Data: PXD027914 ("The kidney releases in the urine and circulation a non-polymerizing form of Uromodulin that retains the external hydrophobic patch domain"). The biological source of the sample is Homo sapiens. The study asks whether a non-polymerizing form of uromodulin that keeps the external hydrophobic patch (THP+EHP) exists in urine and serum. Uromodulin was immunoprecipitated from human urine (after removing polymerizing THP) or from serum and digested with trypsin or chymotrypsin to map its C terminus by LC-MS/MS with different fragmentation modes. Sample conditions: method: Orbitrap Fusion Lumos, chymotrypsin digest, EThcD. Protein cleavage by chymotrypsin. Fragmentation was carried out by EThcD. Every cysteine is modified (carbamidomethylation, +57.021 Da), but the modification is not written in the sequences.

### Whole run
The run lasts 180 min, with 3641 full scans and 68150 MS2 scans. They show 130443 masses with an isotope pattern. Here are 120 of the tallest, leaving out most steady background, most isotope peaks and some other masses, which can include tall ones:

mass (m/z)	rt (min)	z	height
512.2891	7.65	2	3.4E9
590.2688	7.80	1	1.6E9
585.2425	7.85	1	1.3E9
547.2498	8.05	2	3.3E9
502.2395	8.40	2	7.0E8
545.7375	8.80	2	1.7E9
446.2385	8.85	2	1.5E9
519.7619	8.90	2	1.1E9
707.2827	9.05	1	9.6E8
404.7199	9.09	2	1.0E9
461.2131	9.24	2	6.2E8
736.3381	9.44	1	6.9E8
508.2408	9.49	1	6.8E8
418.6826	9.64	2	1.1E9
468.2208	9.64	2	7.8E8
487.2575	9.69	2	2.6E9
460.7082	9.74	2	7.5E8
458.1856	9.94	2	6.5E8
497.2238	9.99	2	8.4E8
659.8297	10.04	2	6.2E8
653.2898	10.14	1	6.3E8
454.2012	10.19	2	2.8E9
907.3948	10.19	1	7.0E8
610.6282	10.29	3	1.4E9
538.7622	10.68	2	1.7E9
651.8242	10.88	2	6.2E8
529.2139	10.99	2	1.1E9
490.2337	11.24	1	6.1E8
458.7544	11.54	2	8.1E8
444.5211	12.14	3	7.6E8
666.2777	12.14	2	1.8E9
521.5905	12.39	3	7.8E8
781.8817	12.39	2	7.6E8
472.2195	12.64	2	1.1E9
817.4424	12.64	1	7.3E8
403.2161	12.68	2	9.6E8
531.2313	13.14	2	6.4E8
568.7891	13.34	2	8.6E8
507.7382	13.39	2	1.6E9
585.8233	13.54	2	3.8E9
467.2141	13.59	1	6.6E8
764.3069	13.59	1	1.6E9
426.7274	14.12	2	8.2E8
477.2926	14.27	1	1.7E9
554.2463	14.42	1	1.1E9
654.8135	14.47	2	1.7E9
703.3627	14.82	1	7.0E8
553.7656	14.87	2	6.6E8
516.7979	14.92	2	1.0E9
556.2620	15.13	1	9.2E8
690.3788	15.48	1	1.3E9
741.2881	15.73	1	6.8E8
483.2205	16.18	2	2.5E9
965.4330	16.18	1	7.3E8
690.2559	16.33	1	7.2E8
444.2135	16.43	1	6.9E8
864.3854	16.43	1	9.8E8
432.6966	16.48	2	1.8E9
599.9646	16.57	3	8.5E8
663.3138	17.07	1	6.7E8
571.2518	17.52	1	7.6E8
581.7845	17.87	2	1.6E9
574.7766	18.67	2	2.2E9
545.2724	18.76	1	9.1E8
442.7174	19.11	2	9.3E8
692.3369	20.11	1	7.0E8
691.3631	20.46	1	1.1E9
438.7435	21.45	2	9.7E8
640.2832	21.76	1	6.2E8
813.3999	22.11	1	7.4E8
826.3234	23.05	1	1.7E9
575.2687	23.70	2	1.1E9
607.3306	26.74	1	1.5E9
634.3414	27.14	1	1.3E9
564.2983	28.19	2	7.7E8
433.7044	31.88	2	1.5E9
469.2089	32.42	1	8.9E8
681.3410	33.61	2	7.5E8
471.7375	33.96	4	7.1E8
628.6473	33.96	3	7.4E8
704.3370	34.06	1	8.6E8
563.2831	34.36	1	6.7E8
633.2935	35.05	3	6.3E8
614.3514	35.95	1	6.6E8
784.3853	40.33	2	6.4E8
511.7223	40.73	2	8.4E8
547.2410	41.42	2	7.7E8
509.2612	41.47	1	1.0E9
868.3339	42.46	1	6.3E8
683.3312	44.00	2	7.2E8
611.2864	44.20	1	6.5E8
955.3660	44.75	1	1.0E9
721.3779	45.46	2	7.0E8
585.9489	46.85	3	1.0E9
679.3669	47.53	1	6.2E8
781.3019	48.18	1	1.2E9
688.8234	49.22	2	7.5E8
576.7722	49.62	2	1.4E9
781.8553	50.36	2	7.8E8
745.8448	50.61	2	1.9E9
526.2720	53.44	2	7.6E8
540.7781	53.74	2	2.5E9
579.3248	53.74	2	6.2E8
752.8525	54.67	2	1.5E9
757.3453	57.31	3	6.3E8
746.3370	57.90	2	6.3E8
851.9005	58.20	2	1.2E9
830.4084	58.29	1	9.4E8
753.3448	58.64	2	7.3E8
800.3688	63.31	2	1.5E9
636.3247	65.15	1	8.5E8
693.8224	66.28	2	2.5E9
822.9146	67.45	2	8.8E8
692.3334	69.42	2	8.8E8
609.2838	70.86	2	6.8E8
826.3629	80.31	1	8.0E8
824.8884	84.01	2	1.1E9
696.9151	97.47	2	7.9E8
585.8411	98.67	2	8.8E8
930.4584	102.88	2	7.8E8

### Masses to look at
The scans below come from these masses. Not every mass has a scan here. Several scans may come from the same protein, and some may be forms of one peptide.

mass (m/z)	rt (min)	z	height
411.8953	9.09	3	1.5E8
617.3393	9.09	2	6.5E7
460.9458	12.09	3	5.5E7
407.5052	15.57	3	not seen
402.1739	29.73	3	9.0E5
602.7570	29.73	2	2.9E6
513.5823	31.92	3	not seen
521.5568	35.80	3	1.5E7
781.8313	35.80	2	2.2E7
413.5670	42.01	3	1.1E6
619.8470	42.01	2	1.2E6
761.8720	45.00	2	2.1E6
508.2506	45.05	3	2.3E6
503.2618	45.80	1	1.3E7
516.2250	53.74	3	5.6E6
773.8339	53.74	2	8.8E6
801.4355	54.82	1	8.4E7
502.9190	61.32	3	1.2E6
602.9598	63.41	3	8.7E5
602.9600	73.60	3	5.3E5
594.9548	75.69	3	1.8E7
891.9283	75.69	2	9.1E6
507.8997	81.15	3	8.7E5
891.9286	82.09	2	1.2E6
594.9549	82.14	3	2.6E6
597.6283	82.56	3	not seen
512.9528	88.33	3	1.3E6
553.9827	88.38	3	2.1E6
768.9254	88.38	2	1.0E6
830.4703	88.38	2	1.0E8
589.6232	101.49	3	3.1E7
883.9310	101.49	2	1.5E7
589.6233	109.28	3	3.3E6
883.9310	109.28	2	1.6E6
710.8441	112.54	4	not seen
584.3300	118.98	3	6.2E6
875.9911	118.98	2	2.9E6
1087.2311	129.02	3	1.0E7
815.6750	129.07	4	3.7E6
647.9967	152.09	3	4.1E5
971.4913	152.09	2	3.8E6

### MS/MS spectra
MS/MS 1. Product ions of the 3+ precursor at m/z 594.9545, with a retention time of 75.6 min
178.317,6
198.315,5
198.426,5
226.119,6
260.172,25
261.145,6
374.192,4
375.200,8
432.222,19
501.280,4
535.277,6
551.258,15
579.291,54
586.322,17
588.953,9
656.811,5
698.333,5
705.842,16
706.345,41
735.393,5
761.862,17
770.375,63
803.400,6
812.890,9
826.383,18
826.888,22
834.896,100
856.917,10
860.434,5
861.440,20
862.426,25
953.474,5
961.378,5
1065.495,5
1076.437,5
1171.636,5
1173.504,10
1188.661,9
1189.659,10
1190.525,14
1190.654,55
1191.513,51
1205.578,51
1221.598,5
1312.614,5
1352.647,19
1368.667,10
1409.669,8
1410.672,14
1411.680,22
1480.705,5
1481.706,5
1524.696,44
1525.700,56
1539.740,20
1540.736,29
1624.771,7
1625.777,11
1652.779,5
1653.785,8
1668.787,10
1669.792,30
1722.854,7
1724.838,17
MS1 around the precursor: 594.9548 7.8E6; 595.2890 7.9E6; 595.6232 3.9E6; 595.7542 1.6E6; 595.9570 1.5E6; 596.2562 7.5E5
Proposed peptide: NKDGFRDFPAM[Oxidation]VQEL
Certainty: 0.95
Peak assignments:
226.119  b2-NH3
260.172  c2
261.145  y2
374.192  z3+H
375.200  c3
432.222  c4
579.291  c5
588.953  prec-H2O^3+
656.811  c11^2+
706.345  y6
735.393  c6
761.862  b13^2+
770.375  c13^2+
803.400  y7
826.383  b14^2+
826.888  b14^2+ 13C
1065.495  y9
1205.578  z10
1221.598  y10
1312.614  c11
1352.647  z11
1368.667  y11
1409.669  z12
1410.672  z12+H
1411.680  c12
1524.696  z13
1525.700  z13+H
1539.740  c13
1540.736  c13 13C
1652.779  z14
1653.785  z14 13C

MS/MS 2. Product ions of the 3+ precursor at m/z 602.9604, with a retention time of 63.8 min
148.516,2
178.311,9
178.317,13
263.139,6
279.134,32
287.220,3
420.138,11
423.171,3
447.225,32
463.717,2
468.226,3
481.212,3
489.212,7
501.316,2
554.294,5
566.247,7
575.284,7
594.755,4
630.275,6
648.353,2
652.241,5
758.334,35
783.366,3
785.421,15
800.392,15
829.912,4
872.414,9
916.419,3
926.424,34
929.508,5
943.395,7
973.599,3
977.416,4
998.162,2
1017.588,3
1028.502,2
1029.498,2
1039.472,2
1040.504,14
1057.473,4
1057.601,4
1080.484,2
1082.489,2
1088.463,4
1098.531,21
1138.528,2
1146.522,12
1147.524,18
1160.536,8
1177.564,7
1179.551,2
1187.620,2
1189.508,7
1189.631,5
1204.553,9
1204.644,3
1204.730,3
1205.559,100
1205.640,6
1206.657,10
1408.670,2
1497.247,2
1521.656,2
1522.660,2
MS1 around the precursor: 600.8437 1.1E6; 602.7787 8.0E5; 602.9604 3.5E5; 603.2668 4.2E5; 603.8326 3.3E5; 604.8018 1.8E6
Proposed peptide: RLDVM[Oxidation]METENRLHF
Certainty: 0.90
Peak assignments:
287.220  c2
501.316  c4
648.353  c5
829.912  c13^2+
1029.498  z8
1138.528  c9
1160.536  z9
1408.670  c11
1521.656  z12
1522.660  z12 13C

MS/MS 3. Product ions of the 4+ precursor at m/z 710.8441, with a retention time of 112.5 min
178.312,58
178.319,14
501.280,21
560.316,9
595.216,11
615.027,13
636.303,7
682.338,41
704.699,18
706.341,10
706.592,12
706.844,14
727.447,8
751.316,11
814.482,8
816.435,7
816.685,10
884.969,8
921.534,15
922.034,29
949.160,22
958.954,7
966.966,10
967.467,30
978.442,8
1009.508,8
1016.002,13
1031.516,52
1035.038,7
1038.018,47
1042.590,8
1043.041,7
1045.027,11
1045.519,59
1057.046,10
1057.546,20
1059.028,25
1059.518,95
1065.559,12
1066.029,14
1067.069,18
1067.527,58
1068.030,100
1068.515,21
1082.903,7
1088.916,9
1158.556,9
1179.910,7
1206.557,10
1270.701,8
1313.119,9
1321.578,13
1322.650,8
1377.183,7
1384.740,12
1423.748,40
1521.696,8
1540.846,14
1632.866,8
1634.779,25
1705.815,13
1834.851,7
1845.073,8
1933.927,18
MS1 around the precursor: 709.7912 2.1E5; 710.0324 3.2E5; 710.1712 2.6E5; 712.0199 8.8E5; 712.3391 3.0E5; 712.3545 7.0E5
Proposed peptide: IRGSEDGCPNNELENPPYVPGVVGGTL
Certainty: 0.60
Peak assignments:
560.316  c5
706.341  prec-H2O^4+
706.592  prec-NH3^4+
706.844  prec-NH3^4+ 13C
1042.590  z11
1206.557  c22^2+
1313.119  c25^2+

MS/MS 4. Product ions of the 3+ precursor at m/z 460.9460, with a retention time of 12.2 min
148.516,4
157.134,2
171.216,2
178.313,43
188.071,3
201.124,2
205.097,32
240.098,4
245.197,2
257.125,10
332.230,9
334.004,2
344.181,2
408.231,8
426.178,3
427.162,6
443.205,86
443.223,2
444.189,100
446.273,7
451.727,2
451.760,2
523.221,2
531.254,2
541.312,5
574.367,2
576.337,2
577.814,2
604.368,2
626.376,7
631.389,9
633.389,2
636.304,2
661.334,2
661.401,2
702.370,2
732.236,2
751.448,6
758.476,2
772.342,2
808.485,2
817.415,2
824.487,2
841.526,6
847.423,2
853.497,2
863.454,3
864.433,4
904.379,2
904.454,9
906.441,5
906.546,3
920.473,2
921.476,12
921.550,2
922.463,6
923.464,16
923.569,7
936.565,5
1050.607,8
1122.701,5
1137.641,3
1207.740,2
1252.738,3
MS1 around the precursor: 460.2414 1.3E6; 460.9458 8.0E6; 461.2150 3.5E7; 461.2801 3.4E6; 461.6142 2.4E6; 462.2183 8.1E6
Proposed peptide: unassigned

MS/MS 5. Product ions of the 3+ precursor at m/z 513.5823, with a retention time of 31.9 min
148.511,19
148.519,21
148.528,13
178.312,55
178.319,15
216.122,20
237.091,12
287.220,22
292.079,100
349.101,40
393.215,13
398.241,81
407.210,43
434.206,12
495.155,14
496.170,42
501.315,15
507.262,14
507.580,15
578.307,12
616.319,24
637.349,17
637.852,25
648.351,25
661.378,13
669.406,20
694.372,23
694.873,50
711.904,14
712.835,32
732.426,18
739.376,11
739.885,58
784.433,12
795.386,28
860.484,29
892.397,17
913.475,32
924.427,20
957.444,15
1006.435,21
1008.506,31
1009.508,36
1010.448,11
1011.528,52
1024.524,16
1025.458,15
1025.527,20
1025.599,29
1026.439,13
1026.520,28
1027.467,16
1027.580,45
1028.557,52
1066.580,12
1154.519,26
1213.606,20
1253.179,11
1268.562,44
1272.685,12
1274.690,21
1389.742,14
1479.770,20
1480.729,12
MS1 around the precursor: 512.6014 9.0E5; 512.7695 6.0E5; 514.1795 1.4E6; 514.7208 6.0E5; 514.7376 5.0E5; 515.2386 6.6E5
Compared with scan 2, the neutral mass is about 268.13 Da lighter. Recurring here: that scan's c2, c4 and c5. Shifted by that mass: scan 2's z9 to 892.397 (z7 here).
Proposed peptide: RLDVM[Oxidation]M[Oxidation]ETENRL
Certainty: 0.99
Peak assignments:
287.220  c2
501.315  c4
507.580  prec-H2O^3+
616.319  z5
648.351  c5
712.835  c11^2+
795.386  c6
892.397  z7
924.427  c7
1154.519  y9
1268.562  c10

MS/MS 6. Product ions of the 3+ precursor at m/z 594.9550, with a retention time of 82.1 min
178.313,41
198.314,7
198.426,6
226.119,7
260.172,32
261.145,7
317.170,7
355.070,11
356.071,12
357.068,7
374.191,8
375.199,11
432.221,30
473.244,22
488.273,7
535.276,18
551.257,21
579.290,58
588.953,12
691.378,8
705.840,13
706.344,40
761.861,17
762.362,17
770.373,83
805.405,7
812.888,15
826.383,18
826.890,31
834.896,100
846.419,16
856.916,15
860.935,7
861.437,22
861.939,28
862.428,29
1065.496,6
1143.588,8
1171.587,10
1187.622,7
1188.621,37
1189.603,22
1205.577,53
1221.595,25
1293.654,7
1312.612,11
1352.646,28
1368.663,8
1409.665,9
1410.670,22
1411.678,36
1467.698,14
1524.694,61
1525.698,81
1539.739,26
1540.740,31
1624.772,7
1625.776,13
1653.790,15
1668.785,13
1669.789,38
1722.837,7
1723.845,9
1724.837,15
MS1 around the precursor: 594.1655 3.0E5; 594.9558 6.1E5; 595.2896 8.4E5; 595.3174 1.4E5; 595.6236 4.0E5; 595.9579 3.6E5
The same precursor as scan 1, but 6 min later. Shared peaks include that scan's y6, y9, y10, y11, z10, z11, z12 and z13.
Proposed peptide: NKDGFRDFPAM[Oxidation]VQEL
Certainty: 0.95
Peak assignments:
226.119  b2-NH3
260.172  c2
261.145  y2
374.191  z3+H
375.199  c3
432.221  c4
488.273  y4
579.290  c5
588.953  prec-H2O^3+
706.344  y6
761.861  b13^2+
762.362  b13^2+ 13C
770.373  c13^2+
826.383  b14^2+
826.890  z14^2+
1065.496  y9
1205.577  z10
1221.595  y10
1312.612  c11
1352.646  z11
1368.663  y11
1409.665  z12
1410.670  z12+H
1411.678  c12
1524.694  z13
1525.698  z13+H
1539.739  c13
1540.740  c13 13C
1653.790  z14+H

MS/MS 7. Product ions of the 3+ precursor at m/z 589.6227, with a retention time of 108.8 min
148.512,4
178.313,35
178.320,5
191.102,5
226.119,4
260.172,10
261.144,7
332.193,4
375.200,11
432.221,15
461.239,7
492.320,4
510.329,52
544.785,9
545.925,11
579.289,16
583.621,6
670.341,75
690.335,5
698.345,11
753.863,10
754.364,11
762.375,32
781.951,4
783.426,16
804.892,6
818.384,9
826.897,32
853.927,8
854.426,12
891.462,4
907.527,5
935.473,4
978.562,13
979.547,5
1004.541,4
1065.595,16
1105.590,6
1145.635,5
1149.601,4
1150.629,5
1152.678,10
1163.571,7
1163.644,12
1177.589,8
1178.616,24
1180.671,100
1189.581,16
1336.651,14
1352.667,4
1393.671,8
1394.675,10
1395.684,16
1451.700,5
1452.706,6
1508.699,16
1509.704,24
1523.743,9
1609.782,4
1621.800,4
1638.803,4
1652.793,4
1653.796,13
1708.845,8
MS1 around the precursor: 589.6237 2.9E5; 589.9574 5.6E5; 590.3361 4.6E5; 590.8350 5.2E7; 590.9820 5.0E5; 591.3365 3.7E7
Compared with scan 1, the neutral mass is about 16.00 Da lighter. The peaks in common include that scan's c2, c3, c4, c5 and y2. Moved by the same mass, divided by the ion's charge: scan 1's b13^2+ to 753.863, b14^2+ to 818.384, c12 to 1395.684, c13 to 1523.743, c13^2+ to 762.375.
Proposed peptide: NKDGFRDFPAMVQEL
Certainty: 0.95
Peak assignments:
226.119  b2-NH3
260.172  c2
261.144  y2
375.200  c3
432.221  c4
579.289  c5
583.621  prec-H2O^3+
698.345  c12^2+
753.863  b13^2+
754.364  b13^2+ 13C
762.375  c13^2+
818.384  b14^2+
1189.581  z10
1336.651  z11
1352.667  y11
1393.671  z12
1394.675  z12+H
1395.684  c12
1508.699  z13
1509.704  z13+H
1523.743  c13

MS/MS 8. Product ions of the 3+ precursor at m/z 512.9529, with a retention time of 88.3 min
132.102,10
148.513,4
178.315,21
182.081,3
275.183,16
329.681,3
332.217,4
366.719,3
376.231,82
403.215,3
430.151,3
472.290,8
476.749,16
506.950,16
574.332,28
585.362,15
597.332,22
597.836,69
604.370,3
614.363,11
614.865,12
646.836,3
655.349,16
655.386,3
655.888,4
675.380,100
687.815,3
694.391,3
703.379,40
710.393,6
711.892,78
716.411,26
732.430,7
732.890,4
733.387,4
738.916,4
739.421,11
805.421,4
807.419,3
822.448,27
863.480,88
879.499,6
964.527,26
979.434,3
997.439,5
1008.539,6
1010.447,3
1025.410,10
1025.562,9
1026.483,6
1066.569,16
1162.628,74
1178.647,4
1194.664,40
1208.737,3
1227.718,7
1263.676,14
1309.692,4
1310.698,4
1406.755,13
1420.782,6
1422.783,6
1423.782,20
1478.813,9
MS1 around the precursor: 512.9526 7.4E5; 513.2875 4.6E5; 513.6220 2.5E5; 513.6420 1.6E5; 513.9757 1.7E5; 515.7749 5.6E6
Proposed peptide: TRTTPTFFPKDIL
Certainty: 0.99
Peak assignments:
132.102  y1
275.183  c2
329.681  b6^2+
366.719  y6^2+
376.231  c3
403.215  b7^2+
472.290  z4
476.749  b8^2+
506.950  prec-H2O^3+
574.332  c5
585.362  y5
597.836  c10^2+
646.836  b11^2+
655.349  c11^2+
675.380  c6
703.379  b12^2+
710.393  z12^2+
711.892  c12^2+
716.411  z6
732.430  y6
805.421  b7
822.448  c7
863.480  z7
879.499  y7
964.527  z8
1066.569  c9
1162.628  z10
1178.647  y10
1194.664  c10
1263.676  z11
1309.692  c11
1310.698  c11 13C
1420.782  z12+H
1422.783  c12

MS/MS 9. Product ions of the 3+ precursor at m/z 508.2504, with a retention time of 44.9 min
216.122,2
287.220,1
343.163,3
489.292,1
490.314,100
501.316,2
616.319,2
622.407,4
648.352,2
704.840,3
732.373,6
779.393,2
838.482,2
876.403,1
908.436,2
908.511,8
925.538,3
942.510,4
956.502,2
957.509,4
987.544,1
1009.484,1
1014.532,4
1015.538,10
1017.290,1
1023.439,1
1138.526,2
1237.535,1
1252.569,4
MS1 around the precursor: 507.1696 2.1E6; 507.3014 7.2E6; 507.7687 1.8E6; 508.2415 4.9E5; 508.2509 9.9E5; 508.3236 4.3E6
Relative to scan 5, the neutral mass is about 16.00 Da lighter. The peaks in common include that scan's c2, c4, c5 and z5. Moved by the same mass, divided by the ion's charge: that scan's c6 to 779.393, c7 to 908.436, c10 to 1252.569, c11^2+ to 704.840, y9 to 1138.526.
Proposed peptide: RLDVM[Oxidation]METENRL
Certainty: 0.90
Peak assignments:
287.220  c2
501.316  c4
616.319  z5
648.352  c5
704.840  c11^2+
779.393  c6
876.403  z7
908.436  c7
1009.484  c8
1023.439  z8
1138.526  y9
1237.535  z10
1252.569  c10

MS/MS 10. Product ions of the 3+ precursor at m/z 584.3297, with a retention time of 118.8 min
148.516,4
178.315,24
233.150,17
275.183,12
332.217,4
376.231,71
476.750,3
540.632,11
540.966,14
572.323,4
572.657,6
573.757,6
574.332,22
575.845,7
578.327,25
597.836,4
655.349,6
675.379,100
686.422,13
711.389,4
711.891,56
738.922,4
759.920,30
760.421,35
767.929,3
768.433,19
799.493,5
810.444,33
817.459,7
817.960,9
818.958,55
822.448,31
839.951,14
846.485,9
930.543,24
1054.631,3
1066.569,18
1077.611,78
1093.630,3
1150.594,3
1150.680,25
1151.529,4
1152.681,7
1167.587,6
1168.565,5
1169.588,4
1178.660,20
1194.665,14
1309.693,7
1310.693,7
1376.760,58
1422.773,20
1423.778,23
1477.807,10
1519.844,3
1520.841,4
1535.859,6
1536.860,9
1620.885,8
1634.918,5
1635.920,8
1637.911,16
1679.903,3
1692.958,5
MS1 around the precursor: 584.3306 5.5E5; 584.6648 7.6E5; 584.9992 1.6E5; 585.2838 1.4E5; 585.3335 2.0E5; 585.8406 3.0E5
Against scan 8, this peptide measures about 214.13 Da heavier. Recurring here: that scan's c5, c6, c7, c9, c11, c11^2+, c12 and c12^2+. Shifted by that mass, divided by the ion's charge: scan 8's b12^2+ to 810.444 (b14^2+ here), y5 to 799.493 (y7 here), y7 to 1093.630 (y9 here), z4 to 686.422 (z6 here), z6 to 930.543 (z8 here).
Proposed peptide: TRTTPTFFPKDILTL
Certainty: 0.99
Peak assignments:
233.150  y2
275.183  c2
376.231  c3
476.750  b8^2+
574.332  c5
578.327  prec-H2O^3+
655.349  c11^2+
675.379  c6
686.422  z6
711.891  c12^2+
759.920  b13^2+
760.421  b13^2+ 13C
768.433  c13^2+
799.493  y7
810.444  b14^2+
817.459  z14^2+
817.960  z14^2+ 13C
818.958  c14^2+
822.448  c7
930.543  z8
1066.569  c9
1077.611  z9
1093.630  y9
1178.660  z10
1309.693  c11
1310.693  c11 13C
1376.760  z12
1422.773  c12
1423.778  c12 13C
1477.807  z13
1535.859  c13
1536.860  c13 13C
1634.918  z14+H
1635.920  z14+H 13C

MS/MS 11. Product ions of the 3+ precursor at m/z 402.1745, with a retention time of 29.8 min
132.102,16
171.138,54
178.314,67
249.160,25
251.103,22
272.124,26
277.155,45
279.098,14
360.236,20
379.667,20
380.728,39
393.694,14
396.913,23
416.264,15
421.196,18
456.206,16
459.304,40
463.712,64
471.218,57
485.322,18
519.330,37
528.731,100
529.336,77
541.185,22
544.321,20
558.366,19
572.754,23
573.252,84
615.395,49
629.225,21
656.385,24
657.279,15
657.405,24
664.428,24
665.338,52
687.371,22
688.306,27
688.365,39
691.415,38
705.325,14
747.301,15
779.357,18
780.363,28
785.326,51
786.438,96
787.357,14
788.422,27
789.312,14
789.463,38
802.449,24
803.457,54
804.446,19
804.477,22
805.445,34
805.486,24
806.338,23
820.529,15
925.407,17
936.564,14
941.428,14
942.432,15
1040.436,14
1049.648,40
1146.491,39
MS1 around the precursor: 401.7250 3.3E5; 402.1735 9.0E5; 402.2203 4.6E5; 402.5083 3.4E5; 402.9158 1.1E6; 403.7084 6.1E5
Proposed peptide: DYMDSRRDF
Certainty: 0.99
Peak assignments:
251.103  a2
279.098  b2
421.196  z3
463.712  y7^2+
471.218  c7^2+
528.731  c8^2+
541.185  c4-H
629.225  c5
665.338  z5+H
779.357  z6
780.363  z6+H
785.326  c6
941.428  c7
942.432  c7 13C

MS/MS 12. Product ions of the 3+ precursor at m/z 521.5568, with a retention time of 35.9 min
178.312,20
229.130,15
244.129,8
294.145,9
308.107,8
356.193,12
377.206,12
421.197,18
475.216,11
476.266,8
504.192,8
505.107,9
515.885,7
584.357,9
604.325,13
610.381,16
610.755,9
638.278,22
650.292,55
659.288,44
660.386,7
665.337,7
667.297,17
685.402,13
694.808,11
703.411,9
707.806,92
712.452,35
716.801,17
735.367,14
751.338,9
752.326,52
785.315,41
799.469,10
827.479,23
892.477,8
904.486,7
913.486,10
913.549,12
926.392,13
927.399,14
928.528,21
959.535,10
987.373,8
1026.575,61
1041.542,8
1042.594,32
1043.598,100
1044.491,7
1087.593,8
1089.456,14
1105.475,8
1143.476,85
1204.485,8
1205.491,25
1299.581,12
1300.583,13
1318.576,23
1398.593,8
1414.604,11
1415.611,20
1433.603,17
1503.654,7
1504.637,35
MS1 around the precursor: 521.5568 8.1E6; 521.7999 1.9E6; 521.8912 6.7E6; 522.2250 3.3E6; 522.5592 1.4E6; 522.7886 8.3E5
Compared with scan 11, the neutral mass is about 358.15 Da heavier. The peaks in common include that scan's z3. Shifted by that mass, divided by the ion's charge: that scan's c5 to 987.373 (c8 here), c6 to 1143.476 (c9 here), c7 to 1299.581 (c10 here), c7^2+ to 650.292 (c10^2+ here), c8^2+ to 707.806 (c11^2+ here).
Proposed peptide: NDLDYM[Oxidation]DSRRDF
Certainty: 0.99
Peak assignments:
421.197  z3
475.216  c4
515.885  prec-NH3^3+
610.755  y9^2+
638.278  c5
650.292  c10^2+
659.288  z10^2+
665.337  z5+H
667.297  y10^2+
707.806  c11^2+
716.801  z11^2+
785.315  c6
926.392  z7
927.399  z7+H
987.373  c8
1089.456  z8
1105.475  y8
1143.476  c9
1204.485  z9
1205.491  z9+H
1299.581  c10
1300.583  c10 13C
1318.576  z10+H
1414.604  c11
1433.603  z11+H

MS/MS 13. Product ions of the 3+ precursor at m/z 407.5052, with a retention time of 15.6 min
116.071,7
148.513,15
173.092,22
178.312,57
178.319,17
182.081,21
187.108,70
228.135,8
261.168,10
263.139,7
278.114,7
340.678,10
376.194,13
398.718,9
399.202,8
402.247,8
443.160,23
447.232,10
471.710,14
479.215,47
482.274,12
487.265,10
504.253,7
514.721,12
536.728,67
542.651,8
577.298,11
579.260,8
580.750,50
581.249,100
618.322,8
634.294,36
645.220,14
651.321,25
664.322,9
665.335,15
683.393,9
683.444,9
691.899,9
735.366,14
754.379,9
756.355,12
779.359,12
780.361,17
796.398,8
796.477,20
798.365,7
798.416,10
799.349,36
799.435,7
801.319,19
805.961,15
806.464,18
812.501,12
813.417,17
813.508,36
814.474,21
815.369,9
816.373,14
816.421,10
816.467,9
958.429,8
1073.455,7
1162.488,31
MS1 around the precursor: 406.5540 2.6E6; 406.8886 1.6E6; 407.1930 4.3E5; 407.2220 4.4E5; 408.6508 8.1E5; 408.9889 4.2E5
Compared with scan 11, this peptide measures about 15.99 Da heavier. Shared peaks include scan 11's z6. Moved by the same mass, divided by the ion's charge: that scan's c5 to 645.220, c6 to 801.319, c7^2+ to 479.215, c8^2+ to 536.728, y7^2+ to 471.710.
Proposed peptide: DYM[Oxidation]DSRRDF
Certainty: 0.99
Peak assignments:
340.678  y5^2+
443.160  c3
471.710  y7^2+
479.215  c7^2+
536.728  c8^2+
577.298  z4
645.220  c5
665.335  z5+H
779.359  z6
780.361  z6+H
801.319  c6

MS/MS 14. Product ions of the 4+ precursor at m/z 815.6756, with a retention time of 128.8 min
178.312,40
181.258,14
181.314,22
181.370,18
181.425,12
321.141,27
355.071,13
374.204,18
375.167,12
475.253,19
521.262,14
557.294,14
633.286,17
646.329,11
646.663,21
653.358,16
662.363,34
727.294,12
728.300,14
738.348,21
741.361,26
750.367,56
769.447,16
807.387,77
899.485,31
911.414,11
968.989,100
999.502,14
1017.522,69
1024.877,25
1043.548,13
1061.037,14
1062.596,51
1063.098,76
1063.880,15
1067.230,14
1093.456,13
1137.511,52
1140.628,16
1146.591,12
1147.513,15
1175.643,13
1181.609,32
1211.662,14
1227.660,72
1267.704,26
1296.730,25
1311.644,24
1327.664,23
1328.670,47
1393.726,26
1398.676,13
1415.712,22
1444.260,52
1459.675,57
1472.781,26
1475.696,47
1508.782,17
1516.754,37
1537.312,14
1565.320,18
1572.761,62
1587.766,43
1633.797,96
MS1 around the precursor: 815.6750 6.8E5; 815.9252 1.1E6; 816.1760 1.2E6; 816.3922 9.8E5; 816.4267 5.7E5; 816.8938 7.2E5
Proposed peptide: DLQTVPVEALGSLPPPPAAPREPAIHSEGQW
Certainty: 0.90
Peak assignments:
374.204  c3
375.167  z3+H
475.253  c4
557.294  b5
646.329  y18^3+
646.663  y18^3+ 13C
727.294  z6
728.300  z6+H
899.485  c8
911.414  z8
968.989  y18^2+
1017.522  z19^2+
1024.877  c30^3+
1043.548  z30^3+
1061.037  z20^2+
1062.596  c21^2+
1063.098  c21^2+ 13C
1137.511  z10
1140.628  c11
1175.643  c23^2+
1181.609  z23^2+
1227.660  c12
1267.704  c25^2+
1393.726  z27^2+
1444.260  c28^2+
1472.781  c29^2+

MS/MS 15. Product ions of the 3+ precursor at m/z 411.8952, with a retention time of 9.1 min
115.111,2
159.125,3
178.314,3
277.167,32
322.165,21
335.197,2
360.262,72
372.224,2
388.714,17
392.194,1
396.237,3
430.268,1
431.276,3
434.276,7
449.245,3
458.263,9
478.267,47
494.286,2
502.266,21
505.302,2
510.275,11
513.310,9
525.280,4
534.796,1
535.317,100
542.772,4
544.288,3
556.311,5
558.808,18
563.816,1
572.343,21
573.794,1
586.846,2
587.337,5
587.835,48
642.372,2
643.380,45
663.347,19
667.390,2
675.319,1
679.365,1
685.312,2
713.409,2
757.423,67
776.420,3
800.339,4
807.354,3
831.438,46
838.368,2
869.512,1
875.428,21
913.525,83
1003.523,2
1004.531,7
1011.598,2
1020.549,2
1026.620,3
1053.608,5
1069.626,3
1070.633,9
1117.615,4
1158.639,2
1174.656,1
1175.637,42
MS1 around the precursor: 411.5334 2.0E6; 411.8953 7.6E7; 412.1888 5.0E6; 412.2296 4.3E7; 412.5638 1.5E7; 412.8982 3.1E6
Proposed peptide: TIKDPANRRY
Certainty: 0.99
Peak assignments:
322.165  z2
360.262  c3
388.714  y6^2+
430.268  a4
458.263  b4
478.267  z3
494.286  y3
502.266  z8^2+
510.275  y8^2+
535.317  c9^2+
558.808  z9^2+
572.343  c5
642.372  c6-H
643.380  c6
663.347  z5
679.365  y5
757.423  c7
776.420  y6
875.428  z7
913.525  c8
1003.523  z8
1004.531  z8+H
1069.626  c9
1117.615  z9+H

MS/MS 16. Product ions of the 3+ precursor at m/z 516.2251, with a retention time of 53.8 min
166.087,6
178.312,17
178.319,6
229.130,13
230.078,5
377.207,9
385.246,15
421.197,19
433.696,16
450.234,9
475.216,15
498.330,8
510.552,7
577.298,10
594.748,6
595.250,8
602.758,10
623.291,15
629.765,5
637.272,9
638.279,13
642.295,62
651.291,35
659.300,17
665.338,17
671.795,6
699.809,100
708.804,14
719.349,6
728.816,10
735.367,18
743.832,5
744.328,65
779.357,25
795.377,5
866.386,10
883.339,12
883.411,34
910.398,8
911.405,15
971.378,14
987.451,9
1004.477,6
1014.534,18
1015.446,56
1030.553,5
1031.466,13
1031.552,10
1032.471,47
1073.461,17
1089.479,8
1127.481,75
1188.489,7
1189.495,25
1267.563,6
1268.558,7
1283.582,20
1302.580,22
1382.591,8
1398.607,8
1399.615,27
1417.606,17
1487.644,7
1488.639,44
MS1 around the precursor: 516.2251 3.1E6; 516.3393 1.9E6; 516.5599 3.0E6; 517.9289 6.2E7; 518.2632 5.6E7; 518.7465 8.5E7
Compared with scan 12, the neutral mass is about 16.00 Da lighter. Shared peaks include scan 12's c4, c5 and z3. Shifted by that mass, divided by the ion's charge: scan 12's c8 to 971.378, c9 to 1127.481, c10 to 1283.582, c10^2+ to 642.295, c11 to 1398.607.
Proposed peptide: NDLDYMDSRRDF
Certainty: 0.99
Peak assignments:
166.087  y1
230.078  b2
421.197  z3
475.216  c4
510.552  prec-NH3^3+
577.298  z4
594.748  z9^2+
595.250  z9^2+ 13C
602.758  y9^2+
637.272  c5-H
638.279  c5
642.295  c10^2+
651.291  z10^2+
659.300  y10^2+
665.338  z5+H
699.809  c11^2+
708.804  z11^2+
779.357  z6
795.377  y6
883.339  c7-H
910.398  z7
911.405  z7+H
971.378  c8
1073.461  z8
1089.479  y8
1127.481  c9
1188.489  z9
1189.495  z9+H
1283.582  c10
1302.580  z10+H
1398.607  c11
1417.606  z11+H

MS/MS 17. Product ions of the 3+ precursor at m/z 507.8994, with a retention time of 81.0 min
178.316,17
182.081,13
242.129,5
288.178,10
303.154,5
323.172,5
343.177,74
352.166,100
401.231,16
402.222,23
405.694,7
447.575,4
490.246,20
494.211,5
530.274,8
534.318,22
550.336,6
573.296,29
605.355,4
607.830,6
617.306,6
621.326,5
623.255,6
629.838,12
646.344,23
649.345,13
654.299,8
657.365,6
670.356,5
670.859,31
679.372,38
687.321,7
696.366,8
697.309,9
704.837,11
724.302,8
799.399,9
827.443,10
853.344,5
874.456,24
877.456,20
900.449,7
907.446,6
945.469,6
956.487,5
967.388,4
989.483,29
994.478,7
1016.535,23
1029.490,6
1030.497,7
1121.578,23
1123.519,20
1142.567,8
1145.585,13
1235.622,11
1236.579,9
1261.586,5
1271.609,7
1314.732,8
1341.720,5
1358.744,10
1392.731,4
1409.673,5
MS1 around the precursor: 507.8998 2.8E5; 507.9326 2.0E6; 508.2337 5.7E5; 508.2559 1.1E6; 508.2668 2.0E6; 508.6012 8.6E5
Against scan 2, the neutral mass is about 285.18 Da lighter. Shared peaks include that scan's z8. Moved by the same mass, divided by the ion's charge: that scan's c9 to 853.344 (c7 here), c13^2+ to 687.321 (c11^2+ here).
Proposed peptide: DVMMETENRLHF
Certainty: 0.90
Peak assignments:
494.211  c4
623.255  c5
654.299  y10^2+
670.356  z5
687.321  c11^2+
724.302  c6
799.399  z6
853.344  c7
900.449  z7
967.388  c8
1029.490  z8
1030.497  z8+H
1236.579  c10

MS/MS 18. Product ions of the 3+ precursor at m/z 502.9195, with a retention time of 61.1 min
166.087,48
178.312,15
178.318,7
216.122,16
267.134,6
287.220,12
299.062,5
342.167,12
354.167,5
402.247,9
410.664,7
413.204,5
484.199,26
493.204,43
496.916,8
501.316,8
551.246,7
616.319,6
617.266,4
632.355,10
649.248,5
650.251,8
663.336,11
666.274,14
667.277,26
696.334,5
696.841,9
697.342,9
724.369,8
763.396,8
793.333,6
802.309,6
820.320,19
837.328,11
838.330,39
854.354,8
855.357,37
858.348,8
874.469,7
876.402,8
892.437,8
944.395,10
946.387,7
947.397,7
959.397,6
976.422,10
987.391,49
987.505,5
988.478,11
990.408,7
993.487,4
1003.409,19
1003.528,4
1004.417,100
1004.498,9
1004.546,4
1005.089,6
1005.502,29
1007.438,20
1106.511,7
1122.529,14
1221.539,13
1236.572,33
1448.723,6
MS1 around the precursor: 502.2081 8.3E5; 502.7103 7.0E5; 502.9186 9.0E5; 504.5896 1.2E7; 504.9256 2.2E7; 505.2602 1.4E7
Compared with scan 9, the neutral mass is about 15.99 Da lighter. Recurring here: that scan's c2, c4, z5 and z7. Shifted by that mass: that scan's c5 to 632.355, c6 to 763.396, c7 to 892.437, c8 to 993.487, c10 to 1236.572.
Proposed peptide: RLDVMMETENRL
Certainty: 0.99
Peak assignments:
287.220  c2
402.247  y3
496.916  prec-H2O^3+
501.316  c4
616.319  z5
632.355  c5
696.841  c11^2+
697.342  c11^2+ 13C
763.396  c6
876.402  z7
892.437  c7
993.487  c8
1007.438  z8
1106.511  z9
1122.529  y9
1221.539  z10
1236.572  c10

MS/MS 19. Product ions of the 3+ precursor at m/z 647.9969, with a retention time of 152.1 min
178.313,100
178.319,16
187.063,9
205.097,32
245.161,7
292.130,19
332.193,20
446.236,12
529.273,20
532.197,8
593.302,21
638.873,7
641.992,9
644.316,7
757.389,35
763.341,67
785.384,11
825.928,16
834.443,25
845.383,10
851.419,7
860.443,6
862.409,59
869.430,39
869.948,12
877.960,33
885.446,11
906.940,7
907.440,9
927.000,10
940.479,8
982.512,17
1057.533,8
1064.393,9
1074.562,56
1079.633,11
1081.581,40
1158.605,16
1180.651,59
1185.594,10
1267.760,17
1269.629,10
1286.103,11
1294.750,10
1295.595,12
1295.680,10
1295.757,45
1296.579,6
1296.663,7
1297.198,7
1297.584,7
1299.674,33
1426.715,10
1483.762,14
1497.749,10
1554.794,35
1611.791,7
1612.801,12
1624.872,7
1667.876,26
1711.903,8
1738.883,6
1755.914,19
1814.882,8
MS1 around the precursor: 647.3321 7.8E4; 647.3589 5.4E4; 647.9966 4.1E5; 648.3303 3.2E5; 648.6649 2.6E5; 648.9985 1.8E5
Proposed peptide: LNSNAMDVVLQPSPALSW
Certainty: 0.99
Peak assignments:
205.097  y1
245.161  c2
292.130  y2
332.193  c3
446.236  c4
641.992  prec-H2O^3+
644.316  z6
757.389  y7
763.341  c7
845.383  b8
862.409  c8
869.430  z8
885.446  y8
982.512  z9
1057.533  b10
1074.562  c10
1081.581  z10
1180.651  z11
1185.594  b11
1295.680  z12
1299.674  c12
1426.715  z13
1483.762  c14
1497.749  z14
1554.794  c15
1611.791  z15
1612.801  z15+H
1667.876  c16

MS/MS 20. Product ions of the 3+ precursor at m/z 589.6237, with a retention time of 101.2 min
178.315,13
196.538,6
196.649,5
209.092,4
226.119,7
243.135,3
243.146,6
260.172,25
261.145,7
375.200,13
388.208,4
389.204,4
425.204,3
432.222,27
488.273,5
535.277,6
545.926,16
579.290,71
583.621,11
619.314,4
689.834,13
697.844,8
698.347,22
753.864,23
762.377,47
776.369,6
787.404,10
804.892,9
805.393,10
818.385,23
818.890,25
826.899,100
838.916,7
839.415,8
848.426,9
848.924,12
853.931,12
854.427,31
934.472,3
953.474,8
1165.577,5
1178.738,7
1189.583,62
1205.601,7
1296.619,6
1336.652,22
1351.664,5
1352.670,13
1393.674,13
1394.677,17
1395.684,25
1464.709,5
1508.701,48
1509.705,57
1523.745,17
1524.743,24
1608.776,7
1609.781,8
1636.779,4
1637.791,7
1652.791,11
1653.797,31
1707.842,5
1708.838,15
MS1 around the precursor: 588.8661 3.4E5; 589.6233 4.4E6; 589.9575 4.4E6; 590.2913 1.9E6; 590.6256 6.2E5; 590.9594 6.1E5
Same precursor as scan 7, but 8 min earlier. The peaks in common include that scan's c13, c13^2+, y2, y11, z10, z11, z12 and z13.
Proposed peptide: NKDGFRDFPAMVQEL
Certainty: 0.98
Peak assignments:
226.119  b2-NH3
243.135  y2-H2O
243.146  b2
260.172  c2
261.145  y2
375.200  c3
389.204  y3
432.222  c4
488.273  y4
579.290  c5
583.621  prec-H2O^3+
619.314  y5
689.834  b12^2+
698.347  c12^2+
753.864  b13^2+
762.377  c13^2+
787.404  y7
818.385  b14^2+
818.890  b14^2+ 13C
934.472  y8
1165.577  c10
1189.583  z10
1205.601  y10
1296.619  c11
1336.652  z11
1352.670  y11
1393.674  z12
1394.677  z12+H
1395.684  c12
1508.701  z13
1509.705  z13+H
1523.745  c13
1524.743  c13 13C

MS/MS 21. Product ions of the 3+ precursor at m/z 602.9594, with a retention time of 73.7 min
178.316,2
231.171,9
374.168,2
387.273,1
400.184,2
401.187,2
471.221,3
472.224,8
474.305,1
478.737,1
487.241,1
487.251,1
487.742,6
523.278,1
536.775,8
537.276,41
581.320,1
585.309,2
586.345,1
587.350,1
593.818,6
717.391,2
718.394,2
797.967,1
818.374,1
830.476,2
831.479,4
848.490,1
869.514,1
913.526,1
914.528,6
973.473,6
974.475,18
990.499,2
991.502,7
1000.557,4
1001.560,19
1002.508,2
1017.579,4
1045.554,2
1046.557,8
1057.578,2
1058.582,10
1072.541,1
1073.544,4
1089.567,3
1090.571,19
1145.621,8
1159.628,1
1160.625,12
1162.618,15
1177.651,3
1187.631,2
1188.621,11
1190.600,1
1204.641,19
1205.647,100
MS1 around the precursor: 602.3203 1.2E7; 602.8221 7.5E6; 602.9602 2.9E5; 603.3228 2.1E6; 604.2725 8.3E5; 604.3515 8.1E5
Proposed peptide: RLDVMM[Oxidation]ETENRLHF
Certainty: 0.25
Could also be: RLDVM[Oxidation]METENRLHF, 0.15
Peak assignments under the best match: none made

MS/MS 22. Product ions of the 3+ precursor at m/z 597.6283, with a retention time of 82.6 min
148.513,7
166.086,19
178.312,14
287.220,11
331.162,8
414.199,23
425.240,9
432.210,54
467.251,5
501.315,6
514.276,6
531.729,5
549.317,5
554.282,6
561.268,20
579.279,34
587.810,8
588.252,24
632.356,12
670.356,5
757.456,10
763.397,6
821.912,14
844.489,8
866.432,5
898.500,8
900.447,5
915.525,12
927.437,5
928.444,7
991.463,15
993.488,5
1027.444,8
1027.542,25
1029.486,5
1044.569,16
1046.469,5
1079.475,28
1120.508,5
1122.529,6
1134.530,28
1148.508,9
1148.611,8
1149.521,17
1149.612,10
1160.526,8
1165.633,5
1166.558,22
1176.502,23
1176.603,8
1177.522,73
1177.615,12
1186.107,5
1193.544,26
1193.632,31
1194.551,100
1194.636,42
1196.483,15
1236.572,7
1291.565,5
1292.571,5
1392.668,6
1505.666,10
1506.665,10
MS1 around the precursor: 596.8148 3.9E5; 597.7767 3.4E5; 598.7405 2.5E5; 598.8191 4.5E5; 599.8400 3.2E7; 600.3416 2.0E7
Compared with scan 2, this peptide measures about 16.00 Da lighter. Recurring here: that scan's c2, c4, z8 and z9. Moved by the same mass, divided by the ion's charge: scan 2's c5 to 632.356, c9 to 1122.529, c11 to 1392.668, c13^2+ to 821.912, z12 to 1505.666.
Proposed peptide: RLDVMMETENRLHF
Certainty: 0.90
Peak assignments:
166.086  y1
287.220  c2
501.315  c4
632.356  c5
670.356  z5
763.397  c6
821.912  c13^2+
900.447  z7
993.488  c8
1029.486  z8
1122.529  c9
1160.526  z9
1236.572  c10
1291.565  z10
1292.571  z10+H
1392.668  c11
1505.666  z12
1506.665  z12+H

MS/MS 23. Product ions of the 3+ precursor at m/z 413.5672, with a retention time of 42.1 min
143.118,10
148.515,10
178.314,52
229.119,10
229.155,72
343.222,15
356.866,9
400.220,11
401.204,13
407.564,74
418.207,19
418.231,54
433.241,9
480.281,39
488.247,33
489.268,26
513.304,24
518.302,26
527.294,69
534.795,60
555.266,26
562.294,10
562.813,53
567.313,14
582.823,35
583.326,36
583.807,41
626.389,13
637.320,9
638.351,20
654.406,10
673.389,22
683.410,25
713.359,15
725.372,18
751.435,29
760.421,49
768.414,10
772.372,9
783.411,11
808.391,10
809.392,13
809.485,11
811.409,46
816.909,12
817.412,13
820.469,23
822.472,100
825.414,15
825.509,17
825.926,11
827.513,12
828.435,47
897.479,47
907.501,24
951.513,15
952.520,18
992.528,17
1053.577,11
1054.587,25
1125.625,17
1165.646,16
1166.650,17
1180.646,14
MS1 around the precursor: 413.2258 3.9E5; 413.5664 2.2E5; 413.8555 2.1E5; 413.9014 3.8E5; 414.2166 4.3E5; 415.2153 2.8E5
Proposed peptide: GLTEAIASHRAL
Certainty: 0.99
Peak assignments:
143.118  a2
343.222  z3
356.866  y10^3+
401.204  b4
407.564  prec-H2O^3+
418.231  c4
480.281  z4
489.268  c5
527.294  c10^2+
534.795  y10^2+
562.813  c11^2+
567.313  z5
582.823  y11-NH3^2+
583.326  y5
638.351  z6
673.389  c7
751.435  z7
760.421  c8
822.472  z8
897.479  c9
951.513  z9
952.520  z9+H
1053.577  c10
1165.646  z11
1166.650  z11+H

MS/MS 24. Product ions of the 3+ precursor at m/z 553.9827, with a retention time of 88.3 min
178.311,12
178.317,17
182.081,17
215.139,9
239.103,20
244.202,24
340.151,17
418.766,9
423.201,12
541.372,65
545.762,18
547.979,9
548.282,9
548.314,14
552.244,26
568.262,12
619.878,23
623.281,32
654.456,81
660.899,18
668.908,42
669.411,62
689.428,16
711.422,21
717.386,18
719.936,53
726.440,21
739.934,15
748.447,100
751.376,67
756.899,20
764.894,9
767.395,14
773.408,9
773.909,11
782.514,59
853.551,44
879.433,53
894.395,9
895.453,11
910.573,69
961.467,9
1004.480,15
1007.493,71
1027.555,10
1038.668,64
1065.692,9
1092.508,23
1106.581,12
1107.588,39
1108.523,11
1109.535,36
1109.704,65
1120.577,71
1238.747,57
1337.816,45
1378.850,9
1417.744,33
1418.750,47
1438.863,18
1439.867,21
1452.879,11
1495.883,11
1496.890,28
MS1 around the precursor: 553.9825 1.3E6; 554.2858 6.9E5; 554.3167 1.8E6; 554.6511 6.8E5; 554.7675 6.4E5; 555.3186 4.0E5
Proposed peptide: LITPVLQAGKAEVTGY
Certainty: 0.99
Peak assignments:
182.081  y1
215.139  int(IT)
239.103  y2
244.202  c2
340.151  y3
423.201  z4
541.372  c5
547.979  prec-H2O^3+
548.314  prec-H2O^3+ 13C
552.244  z5
568.262  y5
619.878  c12^2+
623.281  z6
654.456  c6
660.899  b13^2+
669.411  c13^2+
711.422  b14^2+
717.386  y14^2+
719.936  c14^2+
739.934  b15^2+
748.447  c15^2+
751.376  z7
767.395  y7
782.514  c7
853.551  c8
879.433  z9
895.453  y9
910.573  c9
1007.493  z10
1038.668  c10
1109.704  c11
1120.577  z11
1238.747  c12
1337.816  c13
1417.744  z14
1418.750  z14+H
1438.863  c14
1439.867  c14 13C
1495.883  c15

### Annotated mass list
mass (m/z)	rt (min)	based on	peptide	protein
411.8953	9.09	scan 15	TIKDPANRRY	GAA
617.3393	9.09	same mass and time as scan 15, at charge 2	TIKDPANRRY	GAA
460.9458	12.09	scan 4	unassigned	-
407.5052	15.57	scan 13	DYM[Oxidation]DSRRDF	GAA
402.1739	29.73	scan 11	DYMDSRRDF	GAA
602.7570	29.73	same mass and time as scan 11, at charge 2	DYMDSRRDF	GAA
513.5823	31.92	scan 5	RLDVM[Oxidation]M[Oxidation]ETENRL	GAA
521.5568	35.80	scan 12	NDLDYM[Oxidation]DSRRDF	GAA
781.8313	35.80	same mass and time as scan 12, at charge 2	NDLDYM[Oxidation]DSRRDF	GAA
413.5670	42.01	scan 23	GLTEAIASHRAL	GAA
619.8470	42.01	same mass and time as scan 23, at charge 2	GLTEAIASHRAL	GAA
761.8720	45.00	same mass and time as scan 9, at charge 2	RLDVM[Oxidation]METENRL	GAA
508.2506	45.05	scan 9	RLDVM[Oxidation]METENRL	GAA
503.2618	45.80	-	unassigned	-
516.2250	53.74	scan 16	NDLDYMDSRRDF	GAA
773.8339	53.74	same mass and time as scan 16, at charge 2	NDLDYMDSRRDF	GAA
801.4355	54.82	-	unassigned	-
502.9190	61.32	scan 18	RLDVMMETENRL	GAA
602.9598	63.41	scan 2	RLDVM[Oxidation]METENRLHF	GAA
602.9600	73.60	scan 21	RLDVMM[Oxidation]ETENRLHF (only a guess)	GAA, if the peptide is right
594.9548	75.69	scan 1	NKDGFRDFPAM[Oxidation]VQEL	GAA
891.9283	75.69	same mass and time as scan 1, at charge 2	NKDGFRDFPAM[Oxidation]VQEL	GAA
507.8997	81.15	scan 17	DVMMETENRLHF	GAA
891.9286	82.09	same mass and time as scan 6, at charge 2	NKDGFRDFPAM[Oxidation]VQEL	GAA
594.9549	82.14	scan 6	NKDGFRDFPAM[Oxidation]VQEL	GAA
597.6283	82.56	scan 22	RLDVMMETENRLHF	GAA
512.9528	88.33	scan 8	TRTTPTFFPKDIL	GAA
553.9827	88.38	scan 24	LITPVLQAGKAEVTGY	GAA
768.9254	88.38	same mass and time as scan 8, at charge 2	TRTTPTFFPKDIL	GAA
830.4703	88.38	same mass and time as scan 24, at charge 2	LITPVLQAGKAEVTGY	GAA
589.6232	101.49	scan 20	NKDGFRDFPAMVQEL	GAA
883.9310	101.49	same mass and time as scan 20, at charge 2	NKDGFRDFPAMVQEL	GAA
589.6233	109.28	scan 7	NKDGFRDFPAMVQEL	GAA
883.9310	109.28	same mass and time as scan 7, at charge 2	NKDGFRDFPAMVQEL	GAA
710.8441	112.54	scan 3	IRGSEDGCPNNELENPPYVPGVVGGTL (uncertain)	GAA, if the peptide is right
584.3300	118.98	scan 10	TRTTPTFFPKDILTL	GAA
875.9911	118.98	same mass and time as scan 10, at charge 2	TRTTPTFFPKDILTL	GAA
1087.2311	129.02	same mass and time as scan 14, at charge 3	DLQTVPVEALGSLPPPPAAPREPAIHSEGQW	GAA
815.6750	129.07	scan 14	DLQTVPVEALGSLPPPPAAPREPAIHSEGQW	GAA
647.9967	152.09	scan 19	LNSNAMDVVLQPSPALSW	GAA
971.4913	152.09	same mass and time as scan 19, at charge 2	LNSNAMDVVLQPSPALSW	GAA

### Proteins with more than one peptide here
- Scans 1, 2, 5, 6, 7, 8, 9, 10, 11, 12, 13, 14, 15, 16, 17, 18, 19, 20, 22, 23 and 24: 13 peptides of Lysosomal alpha-glucosidase (GAA, P10253). These scans cover residues 153-191, 313-330, 403-414, 417-431, 576-587, 751-766 and 774-804 of its 952 residues. Scans 3 and 21 may belong here too.